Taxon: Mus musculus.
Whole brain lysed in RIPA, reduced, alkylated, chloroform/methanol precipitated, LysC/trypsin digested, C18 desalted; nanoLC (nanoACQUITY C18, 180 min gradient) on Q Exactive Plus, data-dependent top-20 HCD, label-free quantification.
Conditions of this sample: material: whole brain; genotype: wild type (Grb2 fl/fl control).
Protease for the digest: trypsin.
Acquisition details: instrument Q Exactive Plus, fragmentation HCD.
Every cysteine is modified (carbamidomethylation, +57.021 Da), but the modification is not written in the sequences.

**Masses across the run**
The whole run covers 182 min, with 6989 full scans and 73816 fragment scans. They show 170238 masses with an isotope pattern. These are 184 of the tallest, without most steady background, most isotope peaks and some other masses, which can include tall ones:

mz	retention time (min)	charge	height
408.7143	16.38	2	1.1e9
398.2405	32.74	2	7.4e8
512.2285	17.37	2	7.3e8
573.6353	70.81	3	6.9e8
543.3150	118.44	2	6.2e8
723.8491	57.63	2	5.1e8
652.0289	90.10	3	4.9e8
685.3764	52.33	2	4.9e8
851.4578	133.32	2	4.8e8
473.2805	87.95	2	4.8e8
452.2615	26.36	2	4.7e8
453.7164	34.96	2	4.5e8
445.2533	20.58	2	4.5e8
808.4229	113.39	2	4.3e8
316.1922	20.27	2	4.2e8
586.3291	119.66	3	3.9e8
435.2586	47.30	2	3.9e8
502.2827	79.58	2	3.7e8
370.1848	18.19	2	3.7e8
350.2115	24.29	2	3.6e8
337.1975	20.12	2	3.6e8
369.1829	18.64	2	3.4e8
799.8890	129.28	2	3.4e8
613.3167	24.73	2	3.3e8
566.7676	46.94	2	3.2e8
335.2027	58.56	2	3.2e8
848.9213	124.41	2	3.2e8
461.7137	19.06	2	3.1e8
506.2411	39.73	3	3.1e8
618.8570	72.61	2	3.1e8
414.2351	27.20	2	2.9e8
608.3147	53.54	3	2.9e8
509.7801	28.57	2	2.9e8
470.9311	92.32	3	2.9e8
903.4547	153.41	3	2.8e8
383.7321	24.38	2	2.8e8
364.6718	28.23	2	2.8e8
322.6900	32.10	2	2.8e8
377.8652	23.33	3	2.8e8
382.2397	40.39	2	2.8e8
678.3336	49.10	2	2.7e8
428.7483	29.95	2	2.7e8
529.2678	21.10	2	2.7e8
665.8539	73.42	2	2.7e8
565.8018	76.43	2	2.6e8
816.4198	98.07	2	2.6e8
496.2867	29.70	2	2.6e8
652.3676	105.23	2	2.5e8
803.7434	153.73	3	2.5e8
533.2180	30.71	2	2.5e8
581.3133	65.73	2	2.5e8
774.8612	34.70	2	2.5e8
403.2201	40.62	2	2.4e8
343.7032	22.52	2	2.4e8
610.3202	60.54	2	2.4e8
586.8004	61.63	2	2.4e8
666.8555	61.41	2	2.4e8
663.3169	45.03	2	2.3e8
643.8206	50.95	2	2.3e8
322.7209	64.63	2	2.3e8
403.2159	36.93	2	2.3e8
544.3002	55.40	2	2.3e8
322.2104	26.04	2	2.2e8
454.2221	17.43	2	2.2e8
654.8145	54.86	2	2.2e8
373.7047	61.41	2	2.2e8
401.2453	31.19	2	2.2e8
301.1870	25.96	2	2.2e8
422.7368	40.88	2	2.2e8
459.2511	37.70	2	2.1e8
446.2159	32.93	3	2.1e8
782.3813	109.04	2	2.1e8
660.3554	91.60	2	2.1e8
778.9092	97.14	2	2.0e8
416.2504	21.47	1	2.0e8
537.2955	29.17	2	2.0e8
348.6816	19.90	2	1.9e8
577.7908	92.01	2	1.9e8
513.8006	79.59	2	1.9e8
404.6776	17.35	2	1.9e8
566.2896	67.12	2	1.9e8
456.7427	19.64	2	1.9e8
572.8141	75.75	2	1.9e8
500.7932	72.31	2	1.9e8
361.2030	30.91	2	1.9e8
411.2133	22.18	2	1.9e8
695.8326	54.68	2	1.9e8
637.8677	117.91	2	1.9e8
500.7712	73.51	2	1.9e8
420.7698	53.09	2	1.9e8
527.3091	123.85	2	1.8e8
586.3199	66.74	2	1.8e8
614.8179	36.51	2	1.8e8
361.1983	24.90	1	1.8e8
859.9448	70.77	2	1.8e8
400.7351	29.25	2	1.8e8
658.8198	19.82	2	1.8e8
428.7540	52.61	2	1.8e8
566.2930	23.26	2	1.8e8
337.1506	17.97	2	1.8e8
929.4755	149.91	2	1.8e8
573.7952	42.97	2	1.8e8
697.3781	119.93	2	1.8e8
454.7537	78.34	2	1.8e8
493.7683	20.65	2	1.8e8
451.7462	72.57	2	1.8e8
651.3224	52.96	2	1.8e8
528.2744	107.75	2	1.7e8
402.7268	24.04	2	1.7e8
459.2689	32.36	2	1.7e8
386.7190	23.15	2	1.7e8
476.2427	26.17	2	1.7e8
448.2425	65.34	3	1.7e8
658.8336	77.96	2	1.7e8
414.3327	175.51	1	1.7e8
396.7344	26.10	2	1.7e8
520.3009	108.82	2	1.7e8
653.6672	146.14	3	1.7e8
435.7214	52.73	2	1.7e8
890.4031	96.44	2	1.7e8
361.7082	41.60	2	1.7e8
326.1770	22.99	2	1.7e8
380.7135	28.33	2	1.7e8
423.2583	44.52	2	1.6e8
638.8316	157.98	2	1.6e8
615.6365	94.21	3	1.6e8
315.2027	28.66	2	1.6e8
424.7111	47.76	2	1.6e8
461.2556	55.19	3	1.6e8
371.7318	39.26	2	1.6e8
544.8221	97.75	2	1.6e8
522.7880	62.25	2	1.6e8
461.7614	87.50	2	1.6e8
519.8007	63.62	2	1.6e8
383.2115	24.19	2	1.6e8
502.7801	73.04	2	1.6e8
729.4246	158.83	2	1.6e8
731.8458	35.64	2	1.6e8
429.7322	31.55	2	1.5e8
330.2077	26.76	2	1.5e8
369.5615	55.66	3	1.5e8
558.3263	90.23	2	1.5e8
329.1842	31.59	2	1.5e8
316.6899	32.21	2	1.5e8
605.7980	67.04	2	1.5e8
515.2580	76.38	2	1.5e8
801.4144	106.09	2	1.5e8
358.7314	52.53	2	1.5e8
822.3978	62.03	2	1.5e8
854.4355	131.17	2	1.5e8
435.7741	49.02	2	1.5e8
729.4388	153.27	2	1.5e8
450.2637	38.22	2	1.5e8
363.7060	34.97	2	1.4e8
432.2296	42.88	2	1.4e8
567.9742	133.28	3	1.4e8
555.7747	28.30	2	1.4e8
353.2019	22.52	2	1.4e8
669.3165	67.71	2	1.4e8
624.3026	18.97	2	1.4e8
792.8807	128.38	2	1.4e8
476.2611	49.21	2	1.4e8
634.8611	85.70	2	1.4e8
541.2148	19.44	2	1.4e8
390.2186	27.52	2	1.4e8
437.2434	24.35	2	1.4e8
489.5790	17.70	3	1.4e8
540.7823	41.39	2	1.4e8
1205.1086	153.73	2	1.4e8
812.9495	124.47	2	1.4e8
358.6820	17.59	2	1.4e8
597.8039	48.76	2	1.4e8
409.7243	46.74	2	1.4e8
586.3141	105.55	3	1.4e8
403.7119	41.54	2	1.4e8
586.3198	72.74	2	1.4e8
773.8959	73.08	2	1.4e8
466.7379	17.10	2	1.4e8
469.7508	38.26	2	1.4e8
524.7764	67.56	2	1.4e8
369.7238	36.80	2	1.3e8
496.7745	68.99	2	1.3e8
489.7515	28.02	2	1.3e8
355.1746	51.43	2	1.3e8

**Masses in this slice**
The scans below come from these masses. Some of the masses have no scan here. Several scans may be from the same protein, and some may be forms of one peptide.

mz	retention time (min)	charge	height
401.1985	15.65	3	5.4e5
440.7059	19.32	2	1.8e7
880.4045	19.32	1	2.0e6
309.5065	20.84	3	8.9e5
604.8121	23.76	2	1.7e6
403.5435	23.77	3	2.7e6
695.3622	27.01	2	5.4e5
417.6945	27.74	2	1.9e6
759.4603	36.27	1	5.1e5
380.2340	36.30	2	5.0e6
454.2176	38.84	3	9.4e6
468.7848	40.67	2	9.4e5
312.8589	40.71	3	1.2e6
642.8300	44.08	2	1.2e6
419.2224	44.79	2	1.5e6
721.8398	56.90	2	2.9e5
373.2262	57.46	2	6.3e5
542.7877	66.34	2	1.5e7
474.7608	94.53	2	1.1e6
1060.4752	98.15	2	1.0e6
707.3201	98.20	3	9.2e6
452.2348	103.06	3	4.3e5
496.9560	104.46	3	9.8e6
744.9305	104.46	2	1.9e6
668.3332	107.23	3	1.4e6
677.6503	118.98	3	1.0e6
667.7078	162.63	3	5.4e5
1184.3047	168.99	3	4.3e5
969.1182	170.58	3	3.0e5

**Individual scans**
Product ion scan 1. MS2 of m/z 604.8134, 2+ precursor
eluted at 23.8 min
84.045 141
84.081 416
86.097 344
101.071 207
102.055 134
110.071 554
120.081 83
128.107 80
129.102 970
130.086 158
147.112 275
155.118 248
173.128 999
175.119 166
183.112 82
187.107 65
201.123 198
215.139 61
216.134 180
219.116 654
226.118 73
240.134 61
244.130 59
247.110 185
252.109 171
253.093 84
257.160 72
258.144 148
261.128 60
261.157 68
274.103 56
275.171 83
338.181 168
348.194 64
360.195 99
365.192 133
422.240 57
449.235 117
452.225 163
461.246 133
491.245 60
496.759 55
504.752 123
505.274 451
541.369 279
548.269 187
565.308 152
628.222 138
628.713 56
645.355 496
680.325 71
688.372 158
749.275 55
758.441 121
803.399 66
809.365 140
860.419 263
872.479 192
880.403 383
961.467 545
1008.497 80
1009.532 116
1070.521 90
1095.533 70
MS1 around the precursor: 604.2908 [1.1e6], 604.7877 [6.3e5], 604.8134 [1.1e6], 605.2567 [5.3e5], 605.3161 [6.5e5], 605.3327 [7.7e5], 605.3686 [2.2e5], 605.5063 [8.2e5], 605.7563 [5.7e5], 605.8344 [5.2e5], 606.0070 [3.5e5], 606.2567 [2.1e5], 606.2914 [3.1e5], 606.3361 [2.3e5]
Candidate peptides: {"ISKAEEEFQK": "99%"}
Source protein: Amphiphysin (Amph, Q7TQF7)
Fragment annotation:
173.128 a2
129.102 y1-18
84.081 immonium K-17
880.403 y7
86.097 immonium L/I
147.112 y1
101.071 immonium Q
201.123 b2
548.269 y9^2+
130.086 y1-17
258.144 y2-17
84.045 immonium E-18
809.365 y6
102.055 immonium E
504.752 y8^2+
275.171 y2
120.081 immonium F
183.112 b2-18
1008.497 y8
257.160 y2-18
680.325 y5
1095.533 y9
422.240 y3
Further peaks fit a co-eluting peptide: M[Oxidation]VTGDNINTAR (2+, m/z 604.29): y1 175.119, b2 247.110, y4 461.246, y6 688.372, y7 803.399, y8 860.419, y9 961.467

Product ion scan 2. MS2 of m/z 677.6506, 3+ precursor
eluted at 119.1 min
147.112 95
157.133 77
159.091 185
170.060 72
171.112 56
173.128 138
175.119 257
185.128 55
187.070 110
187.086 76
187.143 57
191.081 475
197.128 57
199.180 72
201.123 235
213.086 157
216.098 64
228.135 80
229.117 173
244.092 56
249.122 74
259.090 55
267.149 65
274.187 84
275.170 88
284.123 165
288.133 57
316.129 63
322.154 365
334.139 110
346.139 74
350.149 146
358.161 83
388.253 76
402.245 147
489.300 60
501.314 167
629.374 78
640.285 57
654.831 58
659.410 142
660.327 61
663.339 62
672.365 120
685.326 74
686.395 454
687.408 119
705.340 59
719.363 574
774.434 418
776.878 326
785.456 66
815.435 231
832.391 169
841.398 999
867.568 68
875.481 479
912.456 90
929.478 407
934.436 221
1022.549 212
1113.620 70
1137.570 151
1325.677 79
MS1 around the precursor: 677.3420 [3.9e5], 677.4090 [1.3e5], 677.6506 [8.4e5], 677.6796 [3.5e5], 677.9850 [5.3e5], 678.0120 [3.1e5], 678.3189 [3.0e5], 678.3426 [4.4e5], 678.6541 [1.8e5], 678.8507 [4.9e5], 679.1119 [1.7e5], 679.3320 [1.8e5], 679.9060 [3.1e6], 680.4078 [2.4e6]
Candidate peptides: {"YWEDGSRPNLQSFFER": "90%"}
Source protein: Ganglioside-induced differentiation-associated protein 1-like 1 (Gdap1l1, Q8VE33)
Fragment annotation:
841.398 y14^2+
719.363 y12^2+
322.154 a2
776.878 y13^2+
175.119 y1
934.436 y15^2+
159.091 immonium W
832.391 y14-18^2+
1137.570 y9
350.149 b2
685.326 y5
Further peaks fit a co-eluting peptide: VEEFSLPDALNEGQVQVR (3+, m/z 677.34): b2 229.117, y2 274.187, b3 358.161, y3 402.245, y4 501.314, y5 629.374, y6 686.395, b6 705.340, y7 815.435, y8 929.478, y12 1325.677

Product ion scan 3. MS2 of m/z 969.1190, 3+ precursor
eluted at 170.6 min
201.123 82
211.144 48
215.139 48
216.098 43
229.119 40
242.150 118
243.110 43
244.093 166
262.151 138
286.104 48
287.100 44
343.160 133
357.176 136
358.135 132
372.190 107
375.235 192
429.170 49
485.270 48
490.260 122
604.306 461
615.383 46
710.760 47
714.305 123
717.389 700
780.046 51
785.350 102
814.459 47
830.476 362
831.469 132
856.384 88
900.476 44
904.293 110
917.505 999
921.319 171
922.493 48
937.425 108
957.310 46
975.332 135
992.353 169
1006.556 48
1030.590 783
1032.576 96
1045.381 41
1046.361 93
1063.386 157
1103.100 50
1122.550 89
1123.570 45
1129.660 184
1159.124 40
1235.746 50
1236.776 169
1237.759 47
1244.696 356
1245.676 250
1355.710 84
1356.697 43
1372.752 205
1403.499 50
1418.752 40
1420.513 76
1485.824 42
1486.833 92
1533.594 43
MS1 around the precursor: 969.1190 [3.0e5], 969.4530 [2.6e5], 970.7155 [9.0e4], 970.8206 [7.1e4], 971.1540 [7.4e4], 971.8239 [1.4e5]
Candidate peptides: {"ATECCGNQAAGNDALQDVLSLLNDLSR": "99%"}
Source protein: HECT domain E3 ubiquitin protein ligase 4 (Hectd4, E9Q2E4)
Fragment annotation:
917.505 y8
1030.590 y9
717.389 y6
604.306 y5
830.476 y7
1244.696 y11
1372.752 y12
375.235 y3
1129.660 y10
921.319 b8
992.353 b9
244.093 int. QD
1063.386 b10
262.151 y2
357.176 int. LQD
975.332 b9-17
343.160 int. QDV
358.135 int. AGND
490.260 y4
242.150 int. LQ
904.293 b8-17
1046.361 b10-17
1355.710 y12-17
201.123 int. LS
1420.513 b14
1403.499 b14-17
287.100 int. GND
900.476 y8-17
243.110 int. NQ
216.098 int. QD-28
1533.594 b15
1485.824 y13
1045.381 b10-18
229.119 int. DL

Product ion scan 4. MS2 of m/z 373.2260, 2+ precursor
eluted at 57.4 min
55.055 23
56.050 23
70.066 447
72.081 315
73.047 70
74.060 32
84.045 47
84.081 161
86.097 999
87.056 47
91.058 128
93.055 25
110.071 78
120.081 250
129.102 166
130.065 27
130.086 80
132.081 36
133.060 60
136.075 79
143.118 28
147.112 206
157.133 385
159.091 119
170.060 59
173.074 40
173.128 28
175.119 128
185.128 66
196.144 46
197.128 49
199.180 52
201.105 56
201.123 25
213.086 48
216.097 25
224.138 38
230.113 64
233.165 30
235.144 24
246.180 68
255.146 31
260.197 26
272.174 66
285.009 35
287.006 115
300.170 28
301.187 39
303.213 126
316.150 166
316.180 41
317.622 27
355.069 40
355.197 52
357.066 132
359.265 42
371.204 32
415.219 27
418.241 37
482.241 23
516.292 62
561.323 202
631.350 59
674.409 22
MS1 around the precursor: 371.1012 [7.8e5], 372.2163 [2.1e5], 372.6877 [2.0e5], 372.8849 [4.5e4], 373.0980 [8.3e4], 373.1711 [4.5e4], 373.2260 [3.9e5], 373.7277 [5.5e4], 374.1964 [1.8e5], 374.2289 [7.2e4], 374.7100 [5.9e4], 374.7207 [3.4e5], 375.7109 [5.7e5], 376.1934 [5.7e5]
Candidate peptides: {"ALSDLVK": "95%"}
Source protein: Isoform 2 of 1-phosphatidylinositol 4,5-bisphosphate phosphodiesterase eta-2 (Plch2, A2AP18-2) (or a close relative)
Fragment annotation:
86.097 immonium L/I
157.133 a2
72.081 immonium V
147.112 y1
561.323 y5
129.102 y1-18
316.150 int. LSD
84.081 immonium K-17
130.086 y1-17
246.180 y2
185.128 b2
359.265 y3
415.219 int. SDLV
674.409 y6

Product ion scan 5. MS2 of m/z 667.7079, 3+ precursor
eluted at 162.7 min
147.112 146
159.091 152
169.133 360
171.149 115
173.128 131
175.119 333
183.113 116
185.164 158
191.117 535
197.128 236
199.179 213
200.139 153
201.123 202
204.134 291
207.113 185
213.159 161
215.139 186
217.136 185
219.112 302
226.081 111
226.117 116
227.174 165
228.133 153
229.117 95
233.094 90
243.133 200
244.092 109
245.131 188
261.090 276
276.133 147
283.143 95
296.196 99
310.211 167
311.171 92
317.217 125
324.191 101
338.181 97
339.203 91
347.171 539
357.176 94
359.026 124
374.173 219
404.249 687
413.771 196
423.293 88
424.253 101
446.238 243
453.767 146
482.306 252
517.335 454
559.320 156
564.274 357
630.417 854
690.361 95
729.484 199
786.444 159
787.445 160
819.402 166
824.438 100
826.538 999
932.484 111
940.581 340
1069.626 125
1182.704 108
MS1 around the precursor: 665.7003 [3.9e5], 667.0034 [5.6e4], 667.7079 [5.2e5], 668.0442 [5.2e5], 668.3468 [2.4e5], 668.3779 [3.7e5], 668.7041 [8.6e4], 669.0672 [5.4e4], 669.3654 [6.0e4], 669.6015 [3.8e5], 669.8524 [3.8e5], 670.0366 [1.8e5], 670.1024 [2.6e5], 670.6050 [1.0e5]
Candidate peptides: {"AFQVLMELENPVLISLGK": "99%"}
Source protein: Phospholysine phosphohistidine inorganic pyrophosphate phosphatase (Lhpp, Q9D7I5)
Fragment annotation:
826.538 y8
630.417 y6
404.249 y4
347.171 b3
191.117 a2
517.335 y5
169.133 int. PV-28
940.581 y9
219.112 b2
204.134 y2
261.090 int. ME
446.238 b4
197.128 int. PV
374.173 int. LME
199.179 int. LI-28
201.123 int. IS
243.133 int. EL
729.484 y7
413.771 y8^2+
245.131 int. LM
215.139 int. EL-28
217.136 int. LM-28
310.211 int. PVL
819.402 b7
227.174 int. LI
213.159 int. VL
185.164 int. VL-28
559.320 b5
228.133 int. QV
200.139 int. QV-28
276.133 int. FQ
147.112 y1
173.128 int. IS-28
1069.626 y10
317.217 y3
183.113 int. IS-18
226.081 int. EN-18
932.484 b8
244.092 int. EN
1182.704 y11
424.253 int. NPVL
690.361 b6
357.176 int. LEN
311.171 int. NPV
233.094 int. ME-28
423.293 int. PVLI

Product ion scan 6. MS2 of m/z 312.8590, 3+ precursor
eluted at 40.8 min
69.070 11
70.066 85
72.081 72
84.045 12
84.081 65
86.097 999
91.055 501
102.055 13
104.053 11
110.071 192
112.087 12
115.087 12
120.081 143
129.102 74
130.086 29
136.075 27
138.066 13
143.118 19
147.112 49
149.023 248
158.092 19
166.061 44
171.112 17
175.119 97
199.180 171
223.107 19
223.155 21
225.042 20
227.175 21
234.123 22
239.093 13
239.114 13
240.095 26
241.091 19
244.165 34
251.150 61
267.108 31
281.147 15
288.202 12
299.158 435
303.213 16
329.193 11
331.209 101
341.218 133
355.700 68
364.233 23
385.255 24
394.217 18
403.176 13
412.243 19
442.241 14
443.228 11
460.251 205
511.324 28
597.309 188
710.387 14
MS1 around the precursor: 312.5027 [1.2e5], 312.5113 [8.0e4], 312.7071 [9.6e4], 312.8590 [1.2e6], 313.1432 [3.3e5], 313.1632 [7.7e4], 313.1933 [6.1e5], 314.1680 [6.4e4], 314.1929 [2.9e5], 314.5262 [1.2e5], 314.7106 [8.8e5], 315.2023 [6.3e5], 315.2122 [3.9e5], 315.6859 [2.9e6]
Candidate peptides: {"LLIHEGVR": "99%"}
Source protein: Phospholysine phosphohistidine inorganic pyrophosphate phosphatase (Lhpp, Q9D7I5)
Fragment annotation:
86.097 immonium L/I
299.158 y5^2+
460.251 y4
110.071 immonium H
597.309 y5
199.180 a2
331.209 y3
175.119 y1
72.081 immonium V
355.700 y6^2+
251.150 int. IH
267.108 int. HE
364.233 int. LIH
223.155 int. IH-28
227.175 b2
412.243 y7^2+
158.092 y1-17
442.241 y4-18
710.387 y6
239.114 int. HE-28
102.055 immonium E
112.087 immonium R-17
84.045 immonium E-18
443.228 y4-17

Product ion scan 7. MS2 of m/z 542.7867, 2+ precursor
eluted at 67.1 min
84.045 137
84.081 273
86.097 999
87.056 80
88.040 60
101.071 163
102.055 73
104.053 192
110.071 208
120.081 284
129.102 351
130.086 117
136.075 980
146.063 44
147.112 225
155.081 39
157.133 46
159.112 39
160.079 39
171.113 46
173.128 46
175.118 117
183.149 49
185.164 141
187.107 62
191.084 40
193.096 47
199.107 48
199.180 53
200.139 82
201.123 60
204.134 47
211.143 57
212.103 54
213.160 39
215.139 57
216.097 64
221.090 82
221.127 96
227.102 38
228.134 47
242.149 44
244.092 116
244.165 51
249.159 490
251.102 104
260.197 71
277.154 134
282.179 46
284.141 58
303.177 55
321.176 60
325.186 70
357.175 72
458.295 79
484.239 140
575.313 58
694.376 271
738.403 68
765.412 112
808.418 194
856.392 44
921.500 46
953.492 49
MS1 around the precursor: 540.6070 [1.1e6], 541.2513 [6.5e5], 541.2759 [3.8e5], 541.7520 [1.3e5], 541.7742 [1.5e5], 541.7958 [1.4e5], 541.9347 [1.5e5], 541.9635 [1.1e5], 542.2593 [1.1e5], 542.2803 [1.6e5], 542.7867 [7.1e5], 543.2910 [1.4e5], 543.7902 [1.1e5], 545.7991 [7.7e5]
Candidate peptides: {"YLNPLYSSK": "99%"}
Source protein: Phosphatidylinositol-3,5-bisphosphate 3-phosphatase MTMR6 (Mtmr6, Q8VE11)
Fragment annotation:
86.097 immonium L/I
136.075 immonium Y
249.159 a2
129.102 y1-18
84.081 immonium K-17
694.376 y6
147.112 y1
808.418 y7
484.239 y4
277.154 b2
130.086 y1-17
251.102 int. YS
200.139 int. LN-28
87.056 immonium N
325.186 int. LNP
321.176 y3
211.143 int. PL
212.103 int. NP
183.149 int. PL-28
228.134 int. LN
921.500 y8

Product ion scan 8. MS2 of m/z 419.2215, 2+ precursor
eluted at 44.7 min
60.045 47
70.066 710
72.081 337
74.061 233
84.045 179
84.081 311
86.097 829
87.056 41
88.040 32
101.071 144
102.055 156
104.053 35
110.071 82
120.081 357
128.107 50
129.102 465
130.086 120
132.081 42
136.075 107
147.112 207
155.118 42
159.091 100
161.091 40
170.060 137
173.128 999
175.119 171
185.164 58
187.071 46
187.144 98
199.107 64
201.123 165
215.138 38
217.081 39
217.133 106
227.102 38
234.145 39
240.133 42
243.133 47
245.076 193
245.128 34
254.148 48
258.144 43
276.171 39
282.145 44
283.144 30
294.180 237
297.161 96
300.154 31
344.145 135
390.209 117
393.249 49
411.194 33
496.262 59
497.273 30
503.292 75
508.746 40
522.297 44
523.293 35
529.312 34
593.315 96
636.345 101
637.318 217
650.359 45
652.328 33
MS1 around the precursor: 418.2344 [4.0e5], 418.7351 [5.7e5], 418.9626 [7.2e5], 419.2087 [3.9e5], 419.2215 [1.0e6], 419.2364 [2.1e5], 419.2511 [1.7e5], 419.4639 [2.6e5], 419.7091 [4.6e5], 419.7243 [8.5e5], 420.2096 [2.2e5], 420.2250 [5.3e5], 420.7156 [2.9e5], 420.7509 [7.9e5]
Candidate peptides: {"TVDEVFK": "99%"}
Source protein: Inactive phospholipase C-like protein 2 (Plcl2, Q8K394)
Fragment annotation:
173.128 a2
129.102 y1-18
120.081 immonium F
72.081 immonium V
84.081 immonium K-17
294.180 y2
74.061 a1
637.318 y5
147.112 y1
84.045 immonium E-18
201.123 b2
102.055 immonium E
344.145 int. VDE
130.086 y1-17
393.249 y3
276.171 y2-18
88.040 immonium D

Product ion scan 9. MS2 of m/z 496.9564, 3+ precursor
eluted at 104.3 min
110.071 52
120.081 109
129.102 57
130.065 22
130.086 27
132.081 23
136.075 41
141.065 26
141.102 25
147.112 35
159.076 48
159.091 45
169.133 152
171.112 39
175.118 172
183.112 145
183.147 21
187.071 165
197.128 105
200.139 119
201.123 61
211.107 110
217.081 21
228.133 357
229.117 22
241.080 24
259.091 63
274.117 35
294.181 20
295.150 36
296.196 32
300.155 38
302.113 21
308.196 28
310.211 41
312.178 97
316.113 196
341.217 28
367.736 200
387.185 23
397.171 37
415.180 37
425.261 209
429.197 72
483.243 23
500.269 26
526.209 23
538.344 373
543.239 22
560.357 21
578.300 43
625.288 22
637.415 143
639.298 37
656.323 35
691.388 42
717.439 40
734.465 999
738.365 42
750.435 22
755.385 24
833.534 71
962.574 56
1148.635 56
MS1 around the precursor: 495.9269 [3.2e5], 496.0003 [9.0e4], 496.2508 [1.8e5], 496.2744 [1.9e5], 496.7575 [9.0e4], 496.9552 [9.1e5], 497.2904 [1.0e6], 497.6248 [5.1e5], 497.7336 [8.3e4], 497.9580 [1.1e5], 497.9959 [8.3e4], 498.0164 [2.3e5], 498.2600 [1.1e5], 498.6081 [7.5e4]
Candidate peptides: {"LNLGEEVPVIIHR": "99%"}
Source protein: Ganglioside-induced differentiation-associated protein 1-like 1 (Gdap1l1, Q8VE33)
Fragment annotation:
734.465 y6
538.344 y4
228.133 b2
425.261 y3
367.736 y6^2+
316.113 int. GEE
175.118 y1
187.071 int. GE
169.133 int. VP-28
637.415 y5
200.139 a2
211.107 b2-17
197.128 int. VP
312.178 y2
429.197 int. LGEE
833.534 y7
259.091 int. EE
201.123 int. EV-28
962.574 y8
1148.635 y10
110.071 immonium H
159.076 int. GE-28
738.365 b7-17
310.211 int. PVI
717.439 y6-17
171.112 int. LG
300.155 int. LGE
639.298 b6-17
415.180 int. GEEV
295.150 y2-17
656.323 b6
296.196 int. VPV
341.217 b3
241.080 int. EE-18
755.385 b7
229.117 int. EV
560.357 int. PVIIH

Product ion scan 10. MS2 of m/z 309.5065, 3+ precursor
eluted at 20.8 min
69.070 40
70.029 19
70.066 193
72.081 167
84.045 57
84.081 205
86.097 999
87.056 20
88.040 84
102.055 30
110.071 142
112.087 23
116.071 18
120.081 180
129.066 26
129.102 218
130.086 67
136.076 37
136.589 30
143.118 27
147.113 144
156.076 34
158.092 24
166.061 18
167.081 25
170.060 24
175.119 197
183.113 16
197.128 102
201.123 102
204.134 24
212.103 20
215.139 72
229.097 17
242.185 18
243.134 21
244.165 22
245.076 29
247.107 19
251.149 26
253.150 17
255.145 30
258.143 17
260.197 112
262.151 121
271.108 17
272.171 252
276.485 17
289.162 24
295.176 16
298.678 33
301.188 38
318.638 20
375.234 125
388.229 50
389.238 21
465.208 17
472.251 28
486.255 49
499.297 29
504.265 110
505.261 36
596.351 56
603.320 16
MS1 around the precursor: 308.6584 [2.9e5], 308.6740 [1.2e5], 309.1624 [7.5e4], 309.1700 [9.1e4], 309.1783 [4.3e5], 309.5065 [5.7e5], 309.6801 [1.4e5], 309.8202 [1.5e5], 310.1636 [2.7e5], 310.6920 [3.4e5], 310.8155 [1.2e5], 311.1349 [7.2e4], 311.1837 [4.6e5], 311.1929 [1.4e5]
Candidate peptides: {"DSKPGGLPR": "98%"}
Source protein: Inactive phospholipase C-like protein 2 (Plcl2, Q8K394)
Fragment annotation:
86.097 immonium L/I
272.171 y2
84.081 immonium K-17
175.119 y1
70.066 immonium P
88.040 a1
596.351 y6
298.678 y6^2+
255.145 y2-17
136.589 y2^2+
499.297 y5
158.092 y1-17
112.087 immonium R-17
212.103 int. PGG

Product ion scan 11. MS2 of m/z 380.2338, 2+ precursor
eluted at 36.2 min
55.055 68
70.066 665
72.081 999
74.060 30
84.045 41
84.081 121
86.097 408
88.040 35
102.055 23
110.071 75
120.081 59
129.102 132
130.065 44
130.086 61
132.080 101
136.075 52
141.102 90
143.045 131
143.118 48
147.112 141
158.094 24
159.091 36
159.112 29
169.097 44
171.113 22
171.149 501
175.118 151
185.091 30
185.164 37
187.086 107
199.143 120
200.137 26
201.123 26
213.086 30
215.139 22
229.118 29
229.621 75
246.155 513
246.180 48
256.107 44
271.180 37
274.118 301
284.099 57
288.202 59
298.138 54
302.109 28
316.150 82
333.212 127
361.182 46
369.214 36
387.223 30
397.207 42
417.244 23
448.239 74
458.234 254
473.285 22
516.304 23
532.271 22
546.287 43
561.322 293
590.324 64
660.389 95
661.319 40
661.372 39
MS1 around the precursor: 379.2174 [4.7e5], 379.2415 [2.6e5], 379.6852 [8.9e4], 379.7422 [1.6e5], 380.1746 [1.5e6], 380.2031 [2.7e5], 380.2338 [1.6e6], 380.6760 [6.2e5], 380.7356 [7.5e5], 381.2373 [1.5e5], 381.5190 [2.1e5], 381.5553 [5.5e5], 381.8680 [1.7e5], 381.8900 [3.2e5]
Candidate peptides: {"VVLDSVK": "99%"}
Source protein: Tubulin-specific chaperone A (Tbca, P48428)
Fragment annotation:
72.081 immonium V
171.149 a2
86.097 immonium L/I
561.322 y5
147.112 y1
129.102 y1-18
333.212 y3
84.081 immonium K-17
199.143 b2
660.389 y6
316.150 int. LDS
448.239 y4
130.086 y1-17
298.138 int. LDS-18
246.180 y2
88.040 immonium D
229.118 int. LD
201.123 int. LD-28

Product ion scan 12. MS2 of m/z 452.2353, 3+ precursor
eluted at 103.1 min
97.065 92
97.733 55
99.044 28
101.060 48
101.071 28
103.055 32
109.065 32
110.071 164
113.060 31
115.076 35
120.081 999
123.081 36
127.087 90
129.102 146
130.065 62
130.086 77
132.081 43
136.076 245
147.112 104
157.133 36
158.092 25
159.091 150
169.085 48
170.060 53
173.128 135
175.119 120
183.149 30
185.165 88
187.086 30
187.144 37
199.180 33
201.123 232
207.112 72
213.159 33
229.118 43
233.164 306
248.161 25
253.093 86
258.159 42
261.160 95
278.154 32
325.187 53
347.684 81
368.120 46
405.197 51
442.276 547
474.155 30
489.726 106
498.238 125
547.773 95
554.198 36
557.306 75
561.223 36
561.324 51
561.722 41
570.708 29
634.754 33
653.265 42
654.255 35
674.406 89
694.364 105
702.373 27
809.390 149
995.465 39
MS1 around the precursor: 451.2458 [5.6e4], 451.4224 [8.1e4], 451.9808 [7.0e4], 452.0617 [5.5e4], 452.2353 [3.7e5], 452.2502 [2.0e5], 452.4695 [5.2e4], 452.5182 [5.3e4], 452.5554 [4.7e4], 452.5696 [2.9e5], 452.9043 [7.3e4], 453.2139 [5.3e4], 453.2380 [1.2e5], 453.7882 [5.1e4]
Candidate peptides: {"FLVWDHDPIGR": "99%"}
Source protein: Isoform 2 of 1-phosphatidylinositol 4,5-bisphosphate phosphodiesterase eta-2 (Plch2, A2AP18-2) (or a close relative)
Fragment annotation:
120.081 immonium F
442.276 y4
233.164 a2
110.071 immonium H
159.091 immonium W
809.390 y7
498.238 y8^2+
175.119 y1
489.726 y8-17^2+
694.364 y6
261.160 b2
547.773 y9^2+
185.165 int. LV-28
253.093 int. DH
347.684 y6^2+
557.306 y5
405.197 y7^2+
368.120 int. DHD
995.465 y8
554.198 int. WDHD
213.159 int. LV
158.092 y1-17

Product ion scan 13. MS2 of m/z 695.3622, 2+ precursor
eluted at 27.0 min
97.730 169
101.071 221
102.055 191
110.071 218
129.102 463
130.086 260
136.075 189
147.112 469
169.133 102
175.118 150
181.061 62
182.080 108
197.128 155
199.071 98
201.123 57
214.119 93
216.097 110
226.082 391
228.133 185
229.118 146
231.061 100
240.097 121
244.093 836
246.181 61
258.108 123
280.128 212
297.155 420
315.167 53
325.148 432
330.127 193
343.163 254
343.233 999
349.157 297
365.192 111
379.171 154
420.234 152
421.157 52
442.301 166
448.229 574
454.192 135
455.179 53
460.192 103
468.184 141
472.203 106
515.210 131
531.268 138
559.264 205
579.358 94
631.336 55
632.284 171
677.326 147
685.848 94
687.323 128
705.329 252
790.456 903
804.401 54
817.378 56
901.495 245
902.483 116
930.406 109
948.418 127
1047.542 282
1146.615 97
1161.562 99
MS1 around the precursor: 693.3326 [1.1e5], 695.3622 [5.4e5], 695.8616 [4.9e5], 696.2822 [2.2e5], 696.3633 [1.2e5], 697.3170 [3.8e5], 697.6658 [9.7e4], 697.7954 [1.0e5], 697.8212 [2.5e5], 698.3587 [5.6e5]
Candidate peptides: {"ENVEQPNHVPVK": "99%"}
Source protein: Inactive phospholipase C-like protein 2 (Plcl2, Q8K394)
Fragment annotation:
343.233 y3
790.456 y7
244.093 b2
448.229 int. PNHV
147.112 y1
129.102 y1-18
325.148 b3-18
226.082 b2-18
130.086 y1-17
343.163 b3
901.495 y8-17
101.071 immonium Q
110.071 immonium H
102.055 a1
442.301 y4
197.128 int. VP
229.118 int. VE
454.192 b4-18
948.418 b8
258.108 int. EQ
240.097 int. EQ-18
216.097 a2
930.406 b8-18
472.203 b4
169.133 int. VP-28
1146.615 y10
579.358 y5
214.119 int. NV
246.181 y2
201.123 int. VE-28
455.179 b4-17
315.167 a3

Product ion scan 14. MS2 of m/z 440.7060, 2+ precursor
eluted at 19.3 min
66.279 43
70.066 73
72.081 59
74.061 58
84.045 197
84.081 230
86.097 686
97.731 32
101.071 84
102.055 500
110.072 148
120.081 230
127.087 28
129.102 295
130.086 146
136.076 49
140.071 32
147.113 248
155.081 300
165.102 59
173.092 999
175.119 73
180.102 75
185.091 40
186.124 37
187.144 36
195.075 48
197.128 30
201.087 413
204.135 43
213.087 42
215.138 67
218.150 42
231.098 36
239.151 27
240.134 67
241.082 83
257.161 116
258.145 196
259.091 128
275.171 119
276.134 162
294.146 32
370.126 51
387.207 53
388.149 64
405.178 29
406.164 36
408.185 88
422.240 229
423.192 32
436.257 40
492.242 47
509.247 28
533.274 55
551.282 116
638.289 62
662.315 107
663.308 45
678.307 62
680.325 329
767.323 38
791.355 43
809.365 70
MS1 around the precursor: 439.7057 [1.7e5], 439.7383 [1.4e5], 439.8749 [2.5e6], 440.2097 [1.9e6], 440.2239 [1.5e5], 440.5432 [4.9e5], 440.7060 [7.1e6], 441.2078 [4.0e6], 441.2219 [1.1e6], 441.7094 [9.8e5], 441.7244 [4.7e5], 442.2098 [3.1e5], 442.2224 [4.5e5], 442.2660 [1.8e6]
Relative to scan 1, the neutral mass is about 328.21 Da lighter. The peaks in common include scan 1's y1, y2, y3, y5 and y6.
Candidate peptides: {"AEEEFQK": "99%"}
Source protein: Amphiphysin (Amph, Q7TQF7) (or a close relative)
Fragment annotation:
173.092 a2
102.055 immonium E
201.087 b2
680.325 y5
129.102 y1-18
147.113 y1
120.081 immonium F
84.081 immonium K-17
422.240 y3
84.045 immonium E-18
258.145 y2-17
276.134 int. FQ
130.086 y1-17
259.091 int. EE
275.171 y2
257.161 y2-18
551.282 y4
662.315 y5-18
101.071 immonium Q
241.082 int. EE-18
809.365 y6
388.149 int. EEF-18
533.274 y4-18
791.355 y6-18
231.098 int. EE-28
406.164 int. EEF
405.178 int. EFQ

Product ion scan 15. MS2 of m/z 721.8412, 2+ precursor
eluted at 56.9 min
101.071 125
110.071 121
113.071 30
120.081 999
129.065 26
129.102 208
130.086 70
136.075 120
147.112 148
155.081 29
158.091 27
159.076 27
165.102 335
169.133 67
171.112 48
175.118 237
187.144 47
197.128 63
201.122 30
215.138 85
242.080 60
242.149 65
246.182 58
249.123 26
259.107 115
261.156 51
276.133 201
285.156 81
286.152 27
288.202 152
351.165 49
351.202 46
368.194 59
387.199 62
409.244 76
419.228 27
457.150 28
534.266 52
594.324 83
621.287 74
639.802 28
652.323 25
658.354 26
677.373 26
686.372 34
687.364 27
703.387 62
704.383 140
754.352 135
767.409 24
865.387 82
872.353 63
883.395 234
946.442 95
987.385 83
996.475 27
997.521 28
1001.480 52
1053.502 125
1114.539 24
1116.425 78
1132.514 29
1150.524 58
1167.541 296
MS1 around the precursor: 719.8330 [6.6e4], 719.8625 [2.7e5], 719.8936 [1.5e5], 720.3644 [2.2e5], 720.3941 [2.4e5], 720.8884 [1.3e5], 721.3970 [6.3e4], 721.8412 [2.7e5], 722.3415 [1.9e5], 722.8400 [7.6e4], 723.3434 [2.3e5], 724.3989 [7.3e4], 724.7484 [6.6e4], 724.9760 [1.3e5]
Candidate peptides: {"FQNGIECGGAYVK": "99%"}
Source protein: Calnexin (Canx, P35564)
Fragment annotation:
120.081 immonium F
1167.541 y11
883.395 y8
129.102 y1-18
276.133 b2
147.112 y1
754.352 y7
1053.502 y10
101.071 immonium Q
136.075 immonium Y
259.107 b2-17
594.324 y6
865.387 y8-18
285.156 int. NGI
409.244 y3
130.086 y1-17
246.182 y2
1150.524 y11-17
171.112 int. GI
996.475 y9
129.065 int. GA

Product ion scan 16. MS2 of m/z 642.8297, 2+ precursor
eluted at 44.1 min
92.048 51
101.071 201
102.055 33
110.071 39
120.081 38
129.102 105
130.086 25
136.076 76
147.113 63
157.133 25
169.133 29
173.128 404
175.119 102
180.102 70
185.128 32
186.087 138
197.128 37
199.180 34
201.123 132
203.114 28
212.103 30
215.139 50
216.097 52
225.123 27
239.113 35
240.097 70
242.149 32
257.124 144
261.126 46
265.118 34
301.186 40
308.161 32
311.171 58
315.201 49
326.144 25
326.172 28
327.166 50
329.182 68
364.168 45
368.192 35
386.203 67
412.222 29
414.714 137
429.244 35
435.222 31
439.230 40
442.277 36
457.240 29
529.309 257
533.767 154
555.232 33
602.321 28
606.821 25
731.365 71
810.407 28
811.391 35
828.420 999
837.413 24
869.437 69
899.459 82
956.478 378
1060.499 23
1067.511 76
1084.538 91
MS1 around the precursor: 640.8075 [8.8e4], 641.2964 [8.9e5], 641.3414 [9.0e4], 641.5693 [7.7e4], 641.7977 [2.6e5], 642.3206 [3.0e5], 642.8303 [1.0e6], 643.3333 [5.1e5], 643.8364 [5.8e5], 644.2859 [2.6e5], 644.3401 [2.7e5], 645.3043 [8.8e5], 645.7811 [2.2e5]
Candidate peptides: {"SIQGAPSDSGPLR": "99%"}
Source protein: Amphiphysin (Amph, Q7TQF7)
Fragment annotation:
828.420 y8
173.128 a2
956.478 y10
529.309 y5
101.071 immonium Q
533.767 y11-18^2+
257.124 int. QGA
186.087 int. QG
414.714 y8^2+
201.123 b2
175.119 y1
1084.538 y11
899.459 y9
1067.511 y11-17
731.365 y7
329.182 b3
386.203 b4
311.171 b3-18
301.186 a3
439.230 b5-18
442.277 y4
429.244 a5
368.192 b4-18
811.391 y8-17
242.149 int. IQ
457.240 b5
810.407 y8-18

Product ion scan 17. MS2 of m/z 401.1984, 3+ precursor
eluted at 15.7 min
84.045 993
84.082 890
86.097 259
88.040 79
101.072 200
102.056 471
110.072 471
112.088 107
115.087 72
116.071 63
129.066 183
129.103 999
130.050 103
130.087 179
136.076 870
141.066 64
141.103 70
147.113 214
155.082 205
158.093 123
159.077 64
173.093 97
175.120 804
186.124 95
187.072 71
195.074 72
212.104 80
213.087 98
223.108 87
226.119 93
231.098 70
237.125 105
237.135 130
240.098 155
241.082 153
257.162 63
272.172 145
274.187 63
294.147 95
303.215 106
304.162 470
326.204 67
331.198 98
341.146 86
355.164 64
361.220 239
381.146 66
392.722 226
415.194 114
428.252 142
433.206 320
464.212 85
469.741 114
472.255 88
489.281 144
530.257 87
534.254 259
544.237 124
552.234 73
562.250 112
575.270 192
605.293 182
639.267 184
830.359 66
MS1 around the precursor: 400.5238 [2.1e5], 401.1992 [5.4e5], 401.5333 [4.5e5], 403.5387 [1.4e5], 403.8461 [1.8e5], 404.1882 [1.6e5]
Candidate peptides: {"GKAPGGEATEER": "99%"}
Source protein: Isoform 2 of 1-phosphatidylinositol 4,5-bisphosphate phosphodiesterase eta-2 (Plch2, A2AP18-2) (or a close relative)
Fragment annotation:
84.045 immonium E-18
84.082 immonium K-17
175.120 y1
102.056 immonium E
304.162 y2
433.206 y3
534.254 y4
605.293 y5
158.093 y1-17
415.194 y3-18
112.088 immonium R-17
294.147 y5-18^2+
186.124 b2
226.119 b6-17^2+
341.146 int. PGGE
464.212 y9-18^2+
212.104 int. PGG
257.162 b3

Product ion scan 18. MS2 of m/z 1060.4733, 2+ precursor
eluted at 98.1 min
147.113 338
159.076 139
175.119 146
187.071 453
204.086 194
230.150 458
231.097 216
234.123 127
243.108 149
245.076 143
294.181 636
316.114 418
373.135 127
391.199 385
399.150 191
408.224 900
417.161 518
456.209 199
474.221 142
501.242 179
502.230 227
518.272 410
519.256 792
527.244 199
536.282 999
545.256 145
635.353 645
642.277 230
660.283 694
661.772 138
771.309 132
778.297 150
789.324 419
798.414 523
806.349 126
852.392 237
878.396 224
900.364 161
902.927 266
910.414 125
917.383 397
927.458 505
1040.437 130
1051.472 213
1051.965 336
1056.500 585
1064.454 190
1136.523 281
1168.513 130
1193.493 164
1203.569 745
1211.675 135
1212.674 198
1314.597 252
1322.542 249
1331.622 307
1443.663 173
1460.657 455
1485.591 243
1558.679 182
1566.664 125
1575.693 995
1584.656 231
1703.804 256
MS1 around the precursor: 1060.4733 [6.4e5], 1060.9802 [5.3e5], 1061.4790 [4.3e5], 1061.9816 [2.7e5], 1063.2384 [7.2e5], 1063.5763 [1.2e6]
Candidate peptides: {"ADETKDEQFEEYVQNFK": "99%"}
Source protein: Amphiphysin (Amph, Q7TQF7)
Fragment annotation:
536.282 y4
1575.693 y12
408.224 y3
519.256 y4-17
1203.569 y9
660.283 b6
635.353 y5
294.181 y2
1056.500 y8
798.414 y6
417.161 b4
927.458 y7
230.150 int. TK
1460.657 y11
187.071 b2
789.324 b7
316.114 b3
518.272 y4-18
917.383 b8
391.199 y3-17
147.113 y1
1051.965 precursor-17^2+
1331.622 y10
902.927 y14^2+
1314.597 y10-17
1322.542 b11
1485.591 b12
852.392 y13^2+
1584.656 b13
642.277 b6-18
231.097 int. ET
1051.472 precursor-18^2+
527.244 b5-18
399.150 b4-18
1064.454 b9
1558.679 y12-17
1193.493 b10
900.364 b8-17
243.108 int. QN
545.256 b5
245.076 int. DE
474.221 int. DETK
159.076 a2
661.772 b11^2+
771.309 b7-18
373.135 int. DEQ
1566.664 b13-18

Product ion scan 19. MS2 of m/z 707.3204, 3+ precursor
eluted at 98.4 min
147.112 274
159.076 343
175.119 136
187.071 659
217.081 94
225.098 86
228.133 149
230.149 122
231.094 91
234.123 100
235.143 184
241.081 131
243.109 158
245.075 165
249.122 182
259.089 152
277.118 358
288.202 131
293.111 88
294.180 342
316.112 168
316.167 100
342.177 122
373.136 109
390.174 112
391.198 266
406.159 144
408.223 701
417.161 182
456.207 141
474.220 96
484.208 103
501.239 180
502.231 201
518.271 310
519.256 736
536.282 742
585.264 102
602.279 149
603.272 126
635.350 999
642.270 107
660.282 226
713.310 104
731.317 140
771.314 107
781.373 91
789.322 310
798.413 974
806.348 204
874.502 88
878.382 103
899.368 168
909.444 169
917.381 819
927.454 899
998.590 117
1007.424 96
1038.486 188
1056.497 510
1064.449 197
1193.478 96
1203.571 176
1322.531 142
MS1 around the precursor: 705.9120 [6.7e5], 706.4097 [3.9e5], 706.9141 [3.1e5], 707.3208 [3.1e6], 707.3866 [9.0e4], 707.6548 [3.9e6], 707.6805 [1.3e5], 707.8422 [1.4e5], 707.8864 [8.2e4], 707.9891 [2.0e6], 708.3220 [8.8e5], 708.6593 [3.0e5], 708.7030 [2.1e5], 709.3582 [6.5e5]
The same neutral mass as scan 18, at another charge and at about the same time. Recurring here: scan 18's y2, y3, y4, y5, y6, y7, y8 and y9.
Candidate peptides: {"ADETKDEQFEEYVQNFK": "99%"}
Source protein: Amphiphysin (Amph, Q7TQF7)
Fragment annotation:
635.350 y5
798.413 y6
927.454 y7
917.381 b8
536.282 y4
519.256 y4-17
408.223 y3
187.071 b2
1056.497 y8
277.118 int. FE
159.076 a2
294.180 y2
789.322 b7
518.271 y4-18
147.112 y1
391.198 y3-17
660.282 b6
1064.449 b9
1038.486 y8-18
249.122 int. FE-28
417.161 b4
1203.571 y9
909.444 y7-18
316.112 b3
899.368 b8-18
245.075 int. DE
243.109 int. QN
259.089 int. EE
602.279 y14^3+
228.133 int. VQ
406.159 int. FEE
1322.531 b11
241.081 int. EE-18
230.149 int. TK
342.177 int. VQN
390.174 int. QNF
373.136 int. DEQ
771.314 b7-18
642.270 b6-18
474.220 int. DETK
217.081 int. DE-28
293.111 int. EY

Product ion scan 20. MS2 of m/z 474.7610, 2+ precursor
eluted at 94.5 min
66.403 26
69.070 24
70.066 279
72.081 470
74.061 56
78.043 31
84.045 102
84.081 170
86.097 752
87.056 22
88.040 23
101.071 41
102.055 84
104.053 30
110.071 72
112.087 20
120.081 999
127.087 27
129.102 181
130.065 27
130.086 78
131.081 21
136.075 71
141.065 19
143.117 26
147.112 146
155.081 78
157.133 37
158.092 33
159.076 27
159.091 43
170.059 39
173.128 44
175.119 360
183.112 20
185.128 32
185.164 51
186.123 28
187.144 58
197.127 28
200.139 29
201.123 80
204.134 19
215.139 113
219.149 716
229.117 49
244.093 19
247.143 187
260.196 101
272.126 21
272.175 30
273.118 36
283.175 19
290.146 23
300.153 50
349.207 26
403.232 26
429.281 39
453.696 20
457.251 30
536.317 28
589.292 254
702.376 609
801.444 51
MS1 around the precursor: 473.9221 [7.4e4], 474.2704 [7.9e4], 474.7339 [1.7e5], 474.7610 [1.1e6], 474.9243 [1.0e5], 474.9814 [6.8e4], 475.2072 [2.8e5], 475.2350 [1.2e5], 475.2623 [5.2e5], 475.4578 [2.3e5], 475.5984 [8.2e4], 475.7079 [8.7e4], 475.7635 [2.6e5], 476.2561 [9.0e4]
Candidate peptides: {"FVLDALDR": "99%"}
Source protein: Ankyrin repeat domain-containing protein 63 (Ankrd63, A2ARS0)
Fragment annotation:
120.081 immonium F
86.097 immonium L/I
219.149 a2
702.376 y6
72.081 immonium V
175.119 y1
589.292 y5
247.143 b2
201.123 int. LD-28
801.444 y7
300.153 int. LDA
229.117 int. LD
157.133 int. AL-28
273.118 y2-17
158.092 y1-17
185.128 int. AL
403.232 y3
88.040 immonium D
290.146 y2
112.087 immonium R-17

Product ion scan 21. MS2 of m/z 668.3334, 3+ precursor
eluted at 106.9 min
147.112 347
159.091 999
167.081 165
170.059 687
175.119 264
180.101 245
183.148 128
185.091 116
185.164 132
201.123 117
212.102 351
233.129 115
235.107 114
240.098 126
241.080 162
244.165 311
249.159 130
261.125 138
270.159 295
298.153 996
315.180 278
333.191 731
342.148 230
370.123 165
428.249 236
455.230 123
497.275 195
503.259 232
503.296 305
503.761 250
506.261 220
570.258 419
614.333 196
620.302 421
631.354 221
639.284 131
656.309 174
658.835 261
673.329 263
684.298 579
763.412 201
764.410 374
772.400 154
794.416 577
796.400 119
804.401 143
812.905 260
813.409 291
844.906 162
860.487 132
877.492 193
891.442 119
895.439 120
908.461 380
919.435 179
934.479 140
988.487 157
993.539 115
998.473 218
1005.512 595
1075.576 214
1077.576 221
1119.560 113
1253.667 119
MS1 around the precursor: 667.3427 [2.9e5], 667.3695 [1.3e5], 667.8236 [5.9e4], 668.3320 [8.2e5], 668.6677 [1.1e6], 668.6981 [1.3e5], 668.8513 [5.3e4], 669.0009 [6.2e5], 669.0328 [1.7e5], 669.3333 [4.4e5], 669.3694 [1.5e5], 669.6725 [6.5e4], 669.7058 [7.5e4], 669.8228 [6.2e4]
Candidate peptides: {"WKPPM[Oxidation]IDNPNYQGIWK": "99%"}
Source protein: Calnexin (Canx, P35564)
Fragment annotation:
159.091 immonium W
298.153 b2-17
333.191 y2
1005.512 y8
684.298 int. PPM[Oxidation]IDN
794.416 y6
570.258 int. PPM[Oxidation]ID
908.461 y7
212.102 int. NP
147.112 y1
503.296 y4
813.409 y14-64^2+ iso1
315.180 b2
673.329 int. PNYQGI
812.905 y14-64^2+
503.761 y8^2+ iso1
503.259 y8^2+
342.148 int. PPM[Oxidation]
631.354 y5
998.473 b8
614.333 y5-17
844.906 y14^2+
988.487 y8-17
934.479 b8-64
261.125 int. M[Oxidation]I
455.230 int. PPM[Oxidation]I
233.129 int. M[Oxidation]I-28
1119.560 y9

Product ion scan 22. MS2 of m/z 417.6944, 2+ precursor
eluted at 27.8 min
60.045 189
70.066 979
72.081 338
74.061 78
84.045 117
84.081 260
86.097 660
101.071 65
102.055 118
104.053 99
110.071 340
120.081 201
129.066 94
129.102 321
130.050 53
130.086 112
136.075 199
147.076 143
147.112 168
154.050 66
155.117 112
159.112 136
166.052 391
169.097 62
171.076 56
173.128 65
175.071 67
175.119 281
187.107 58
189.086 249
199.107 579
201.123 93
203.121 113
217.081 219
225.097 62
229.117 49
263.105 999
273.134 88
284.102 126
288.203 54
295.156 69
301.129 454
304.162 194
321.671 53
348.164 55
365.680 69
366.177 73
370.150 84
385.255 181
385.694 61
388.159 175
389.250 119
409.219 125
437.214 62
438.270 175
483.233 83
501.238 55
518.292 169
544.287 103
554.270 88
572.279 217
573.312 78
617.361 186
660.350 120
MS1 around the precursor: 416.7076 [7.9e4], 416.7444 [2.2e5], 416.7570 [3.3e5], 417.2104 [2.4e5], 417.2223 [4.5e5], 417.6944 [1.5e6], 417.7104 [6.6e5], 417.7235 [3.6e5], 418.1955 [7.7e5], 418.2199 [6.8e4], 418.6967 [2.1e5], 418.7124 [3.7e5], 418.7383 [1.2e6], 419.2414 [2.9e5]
Candidate peptides: {"YHSLAPM[Oxidation]": "98%"}
Source protein: Ras-related protein Rab-5A (Rab5a, Q9CQD1) (or a close relative)
Fragment annotation:
263.105 y2
70.066 immonium P
86.097 immonium L/I
199.107 y2-64
301.129 b2
166.052 y1
110.071 immonium H
572.279 b5
136.075 immonium Y
60.045 immonium S
388.159 b3
409.219 int. HSLA
102.055 y1-64
544.287 a5
104.053 immonium M
201.123 int. SL
273.134 a2
554.270 b5-18
370.150 b3-18
483.233 b4-18
173.128 int. SL-28
225.097 int. HS
169.097 int. AP
385.694 precursor-64^2+
501.238 b4

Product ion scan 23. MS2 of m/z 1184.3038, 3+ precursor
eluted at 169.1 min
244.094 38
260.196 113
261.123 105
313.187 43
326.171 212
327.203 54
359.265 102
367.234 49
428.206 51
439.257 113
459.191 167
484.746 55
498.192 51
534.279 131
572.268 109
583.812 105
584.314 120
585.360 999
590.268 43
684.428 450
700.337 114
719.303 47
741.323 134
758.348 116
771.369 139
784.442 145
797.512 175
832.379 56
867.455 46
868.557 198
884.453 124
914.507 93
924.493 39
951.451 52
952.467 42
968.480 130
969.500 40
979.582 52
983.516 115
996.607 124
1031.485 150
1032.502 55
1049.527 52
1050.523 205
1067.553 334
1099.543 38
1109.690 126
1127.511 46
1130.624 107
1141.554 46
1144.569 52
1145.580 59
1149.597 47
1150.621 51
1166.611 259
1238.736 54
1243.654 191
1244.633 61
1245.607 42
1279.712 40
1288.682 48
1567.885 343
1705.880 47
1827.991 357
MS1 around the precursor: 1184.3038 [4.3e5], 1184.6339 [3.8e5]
Candidate peptides: {"FLGPDNNPLVVLNLSEPYPTMELQAIVPEVLK as its M+1 isotope": "90%", "FLGPDNNPLVVLN[Deamidated]LSEPYPTMELQAIVPEVLK": "5%"}
Deamidation and a 13C precursor both add about 1 Da.
Source protein: Inactive phospholipase C-like protein 2 (Plcl2, Q8K394)
Fragment annotation (first sequence):
585.360 y5
684.428 y6
1827.991 y16
1567.885 y14
1067.553 b10
1166.611 b11
326.171 int. VPE
1050.523 b10-17
868.557 y8
797.512 y7
459.191 int. PTME
784.442 y14^2+
741.323 b7-17
968.480 b9
1109.690 y10
996.607 y9
758.348 b7
700.337 int. PTMELQ
439.257 int. IVPE
260.196 y2
261.123 int. PY
359.265 y3
914.507 y16^2+
327.203 int. VLN
1238.736 y11
979.582 y9-17
951.451 b9-17
719.303 int. PYPTME
1705.880 b16-17
1149.597 b11-17
313.187 int. LQA
590.268 int. PYPTM
1279.712 b12

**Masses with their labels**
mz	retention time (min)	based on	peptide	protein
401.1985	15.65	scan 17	GKAPGGEATEER	Plch2 (or a close relative)
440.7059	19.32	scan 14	AEEEFQK	Amph (or a close relative)
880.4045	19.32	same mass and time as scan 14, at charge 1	AEEEFQK	Amph (or a close relative)
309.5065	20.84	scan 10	DSKPGGLPR	Plcl2
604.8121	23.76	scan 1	ISKAEEEFQK	Amph
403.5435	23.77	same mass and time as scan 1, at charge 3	ISKAEEEFQK	Amph
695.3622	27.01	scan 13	ENVEQPNHVPVK	Plcl2
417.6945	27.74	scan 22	YHSLAPM[Oxidation]	Rab5a (or a close relative)
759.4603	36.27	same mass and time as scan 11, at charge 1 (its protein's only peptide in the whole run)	VVLDSVK	Tbca (rests on one peptide)
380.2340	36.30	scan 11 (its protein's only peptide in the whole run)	VVLDSVK	Tbca (rests on one peptide)
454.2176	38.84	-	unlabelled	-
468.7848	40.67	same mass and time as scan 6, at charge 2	LLIHEGVR	Lhpp
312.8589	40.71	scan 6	LLIHEGVR	Lhpp
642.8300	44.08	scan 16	SIQGAPSDSGPLR	Amph
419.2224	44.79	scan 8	TVDEVFK	Plcl2
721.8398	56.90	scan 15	FQNGIECGGAYVK	Canx
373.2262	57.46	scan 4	ALSDLVK	Plch2 (or a close relative)
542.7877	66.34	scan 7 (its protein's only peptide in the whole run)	YLNPLYSSK	Mtmr6 (rests on one peptide)
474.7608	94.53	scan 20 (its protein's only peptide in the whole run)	FVLDALDR	Ankrd63 (rests on one peptide)
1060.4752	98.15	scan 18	ADETKDEQFEEYVQNFK	Amph
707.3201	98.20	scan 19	ADETKDEQFEEYVQNFK	Amph
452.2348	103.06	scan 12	FLVWDHDPIGR	Plch2 (or a close relative)
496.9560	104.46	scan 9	LNLGEEVPVIIHR	Gdap1l1
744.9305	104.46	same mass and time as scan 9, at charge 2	LNLGEEVPVIIHR	Gdap1l1
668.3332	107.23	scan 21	WKPPM[Oxidation]IDNPNYQGIWK	Canx
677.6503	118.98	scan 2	YWEDGSRPNLQSFFER	Gdap1l1
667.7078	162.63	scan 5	AFQVLMELENPVLISLGK	Lhpp
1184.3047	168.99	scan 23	FLGPDNNPLVVLNLSEPYPTMELQAIVPEVLK as its M+1 isotope	Plcl2
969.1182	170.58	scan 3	ATECCGNQAAGNDALQDVLSLLNDLSR	Hectd4

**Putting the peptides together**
- Scans 1, 14, 16, 18 and 19: 4 peptides of Amphiphysin (Amph, Q7TQF7). These scans cover residues 31-47, 166-175 and 244-256 of its 686 residues. 1 of the peptides could also come from a close relative.
- Scans 2 and 9: 2 peptides of Ganglioside-induced differentiation-associated protein 1-like 1 (Gdap1l1, Q8VE33). These scans cover residues 95-107 and 292-307 of its 370 residues.
- Scans 4, 12 and 17: 3 peptides of Isoform 2 of 1-phosphatidylinositol 4,5-bisphosphate phosphodiesterase eta-2 (Plch2, A2AP18-2). These scans cover residues 706-712, 916-926 and 1068-1079 of its 1238 residues. Each could also come from a close relative.
- Scans 5 and 6: 2 peptides of Phospholysine phosphohistidine inorganic pyrophosphate phosphatase (Lhpp, Q9D7I5). These scans cover residues 100-107 and 138-155 of its 270 residues.
- Scans 8, 10, 13 and 23: 4 peptides of Inactive phospholipase C-like protein 2 (Plcl2, Q8K394). These scans cover residues 96-104, 600-611, 916-922 and 968-999 of its 1128 residues.
- Scans 15 and 21: 2 peptides of Calnexin (Canx, P35564). These scans cover residues 155-167 and 384-399 of its 591 residues.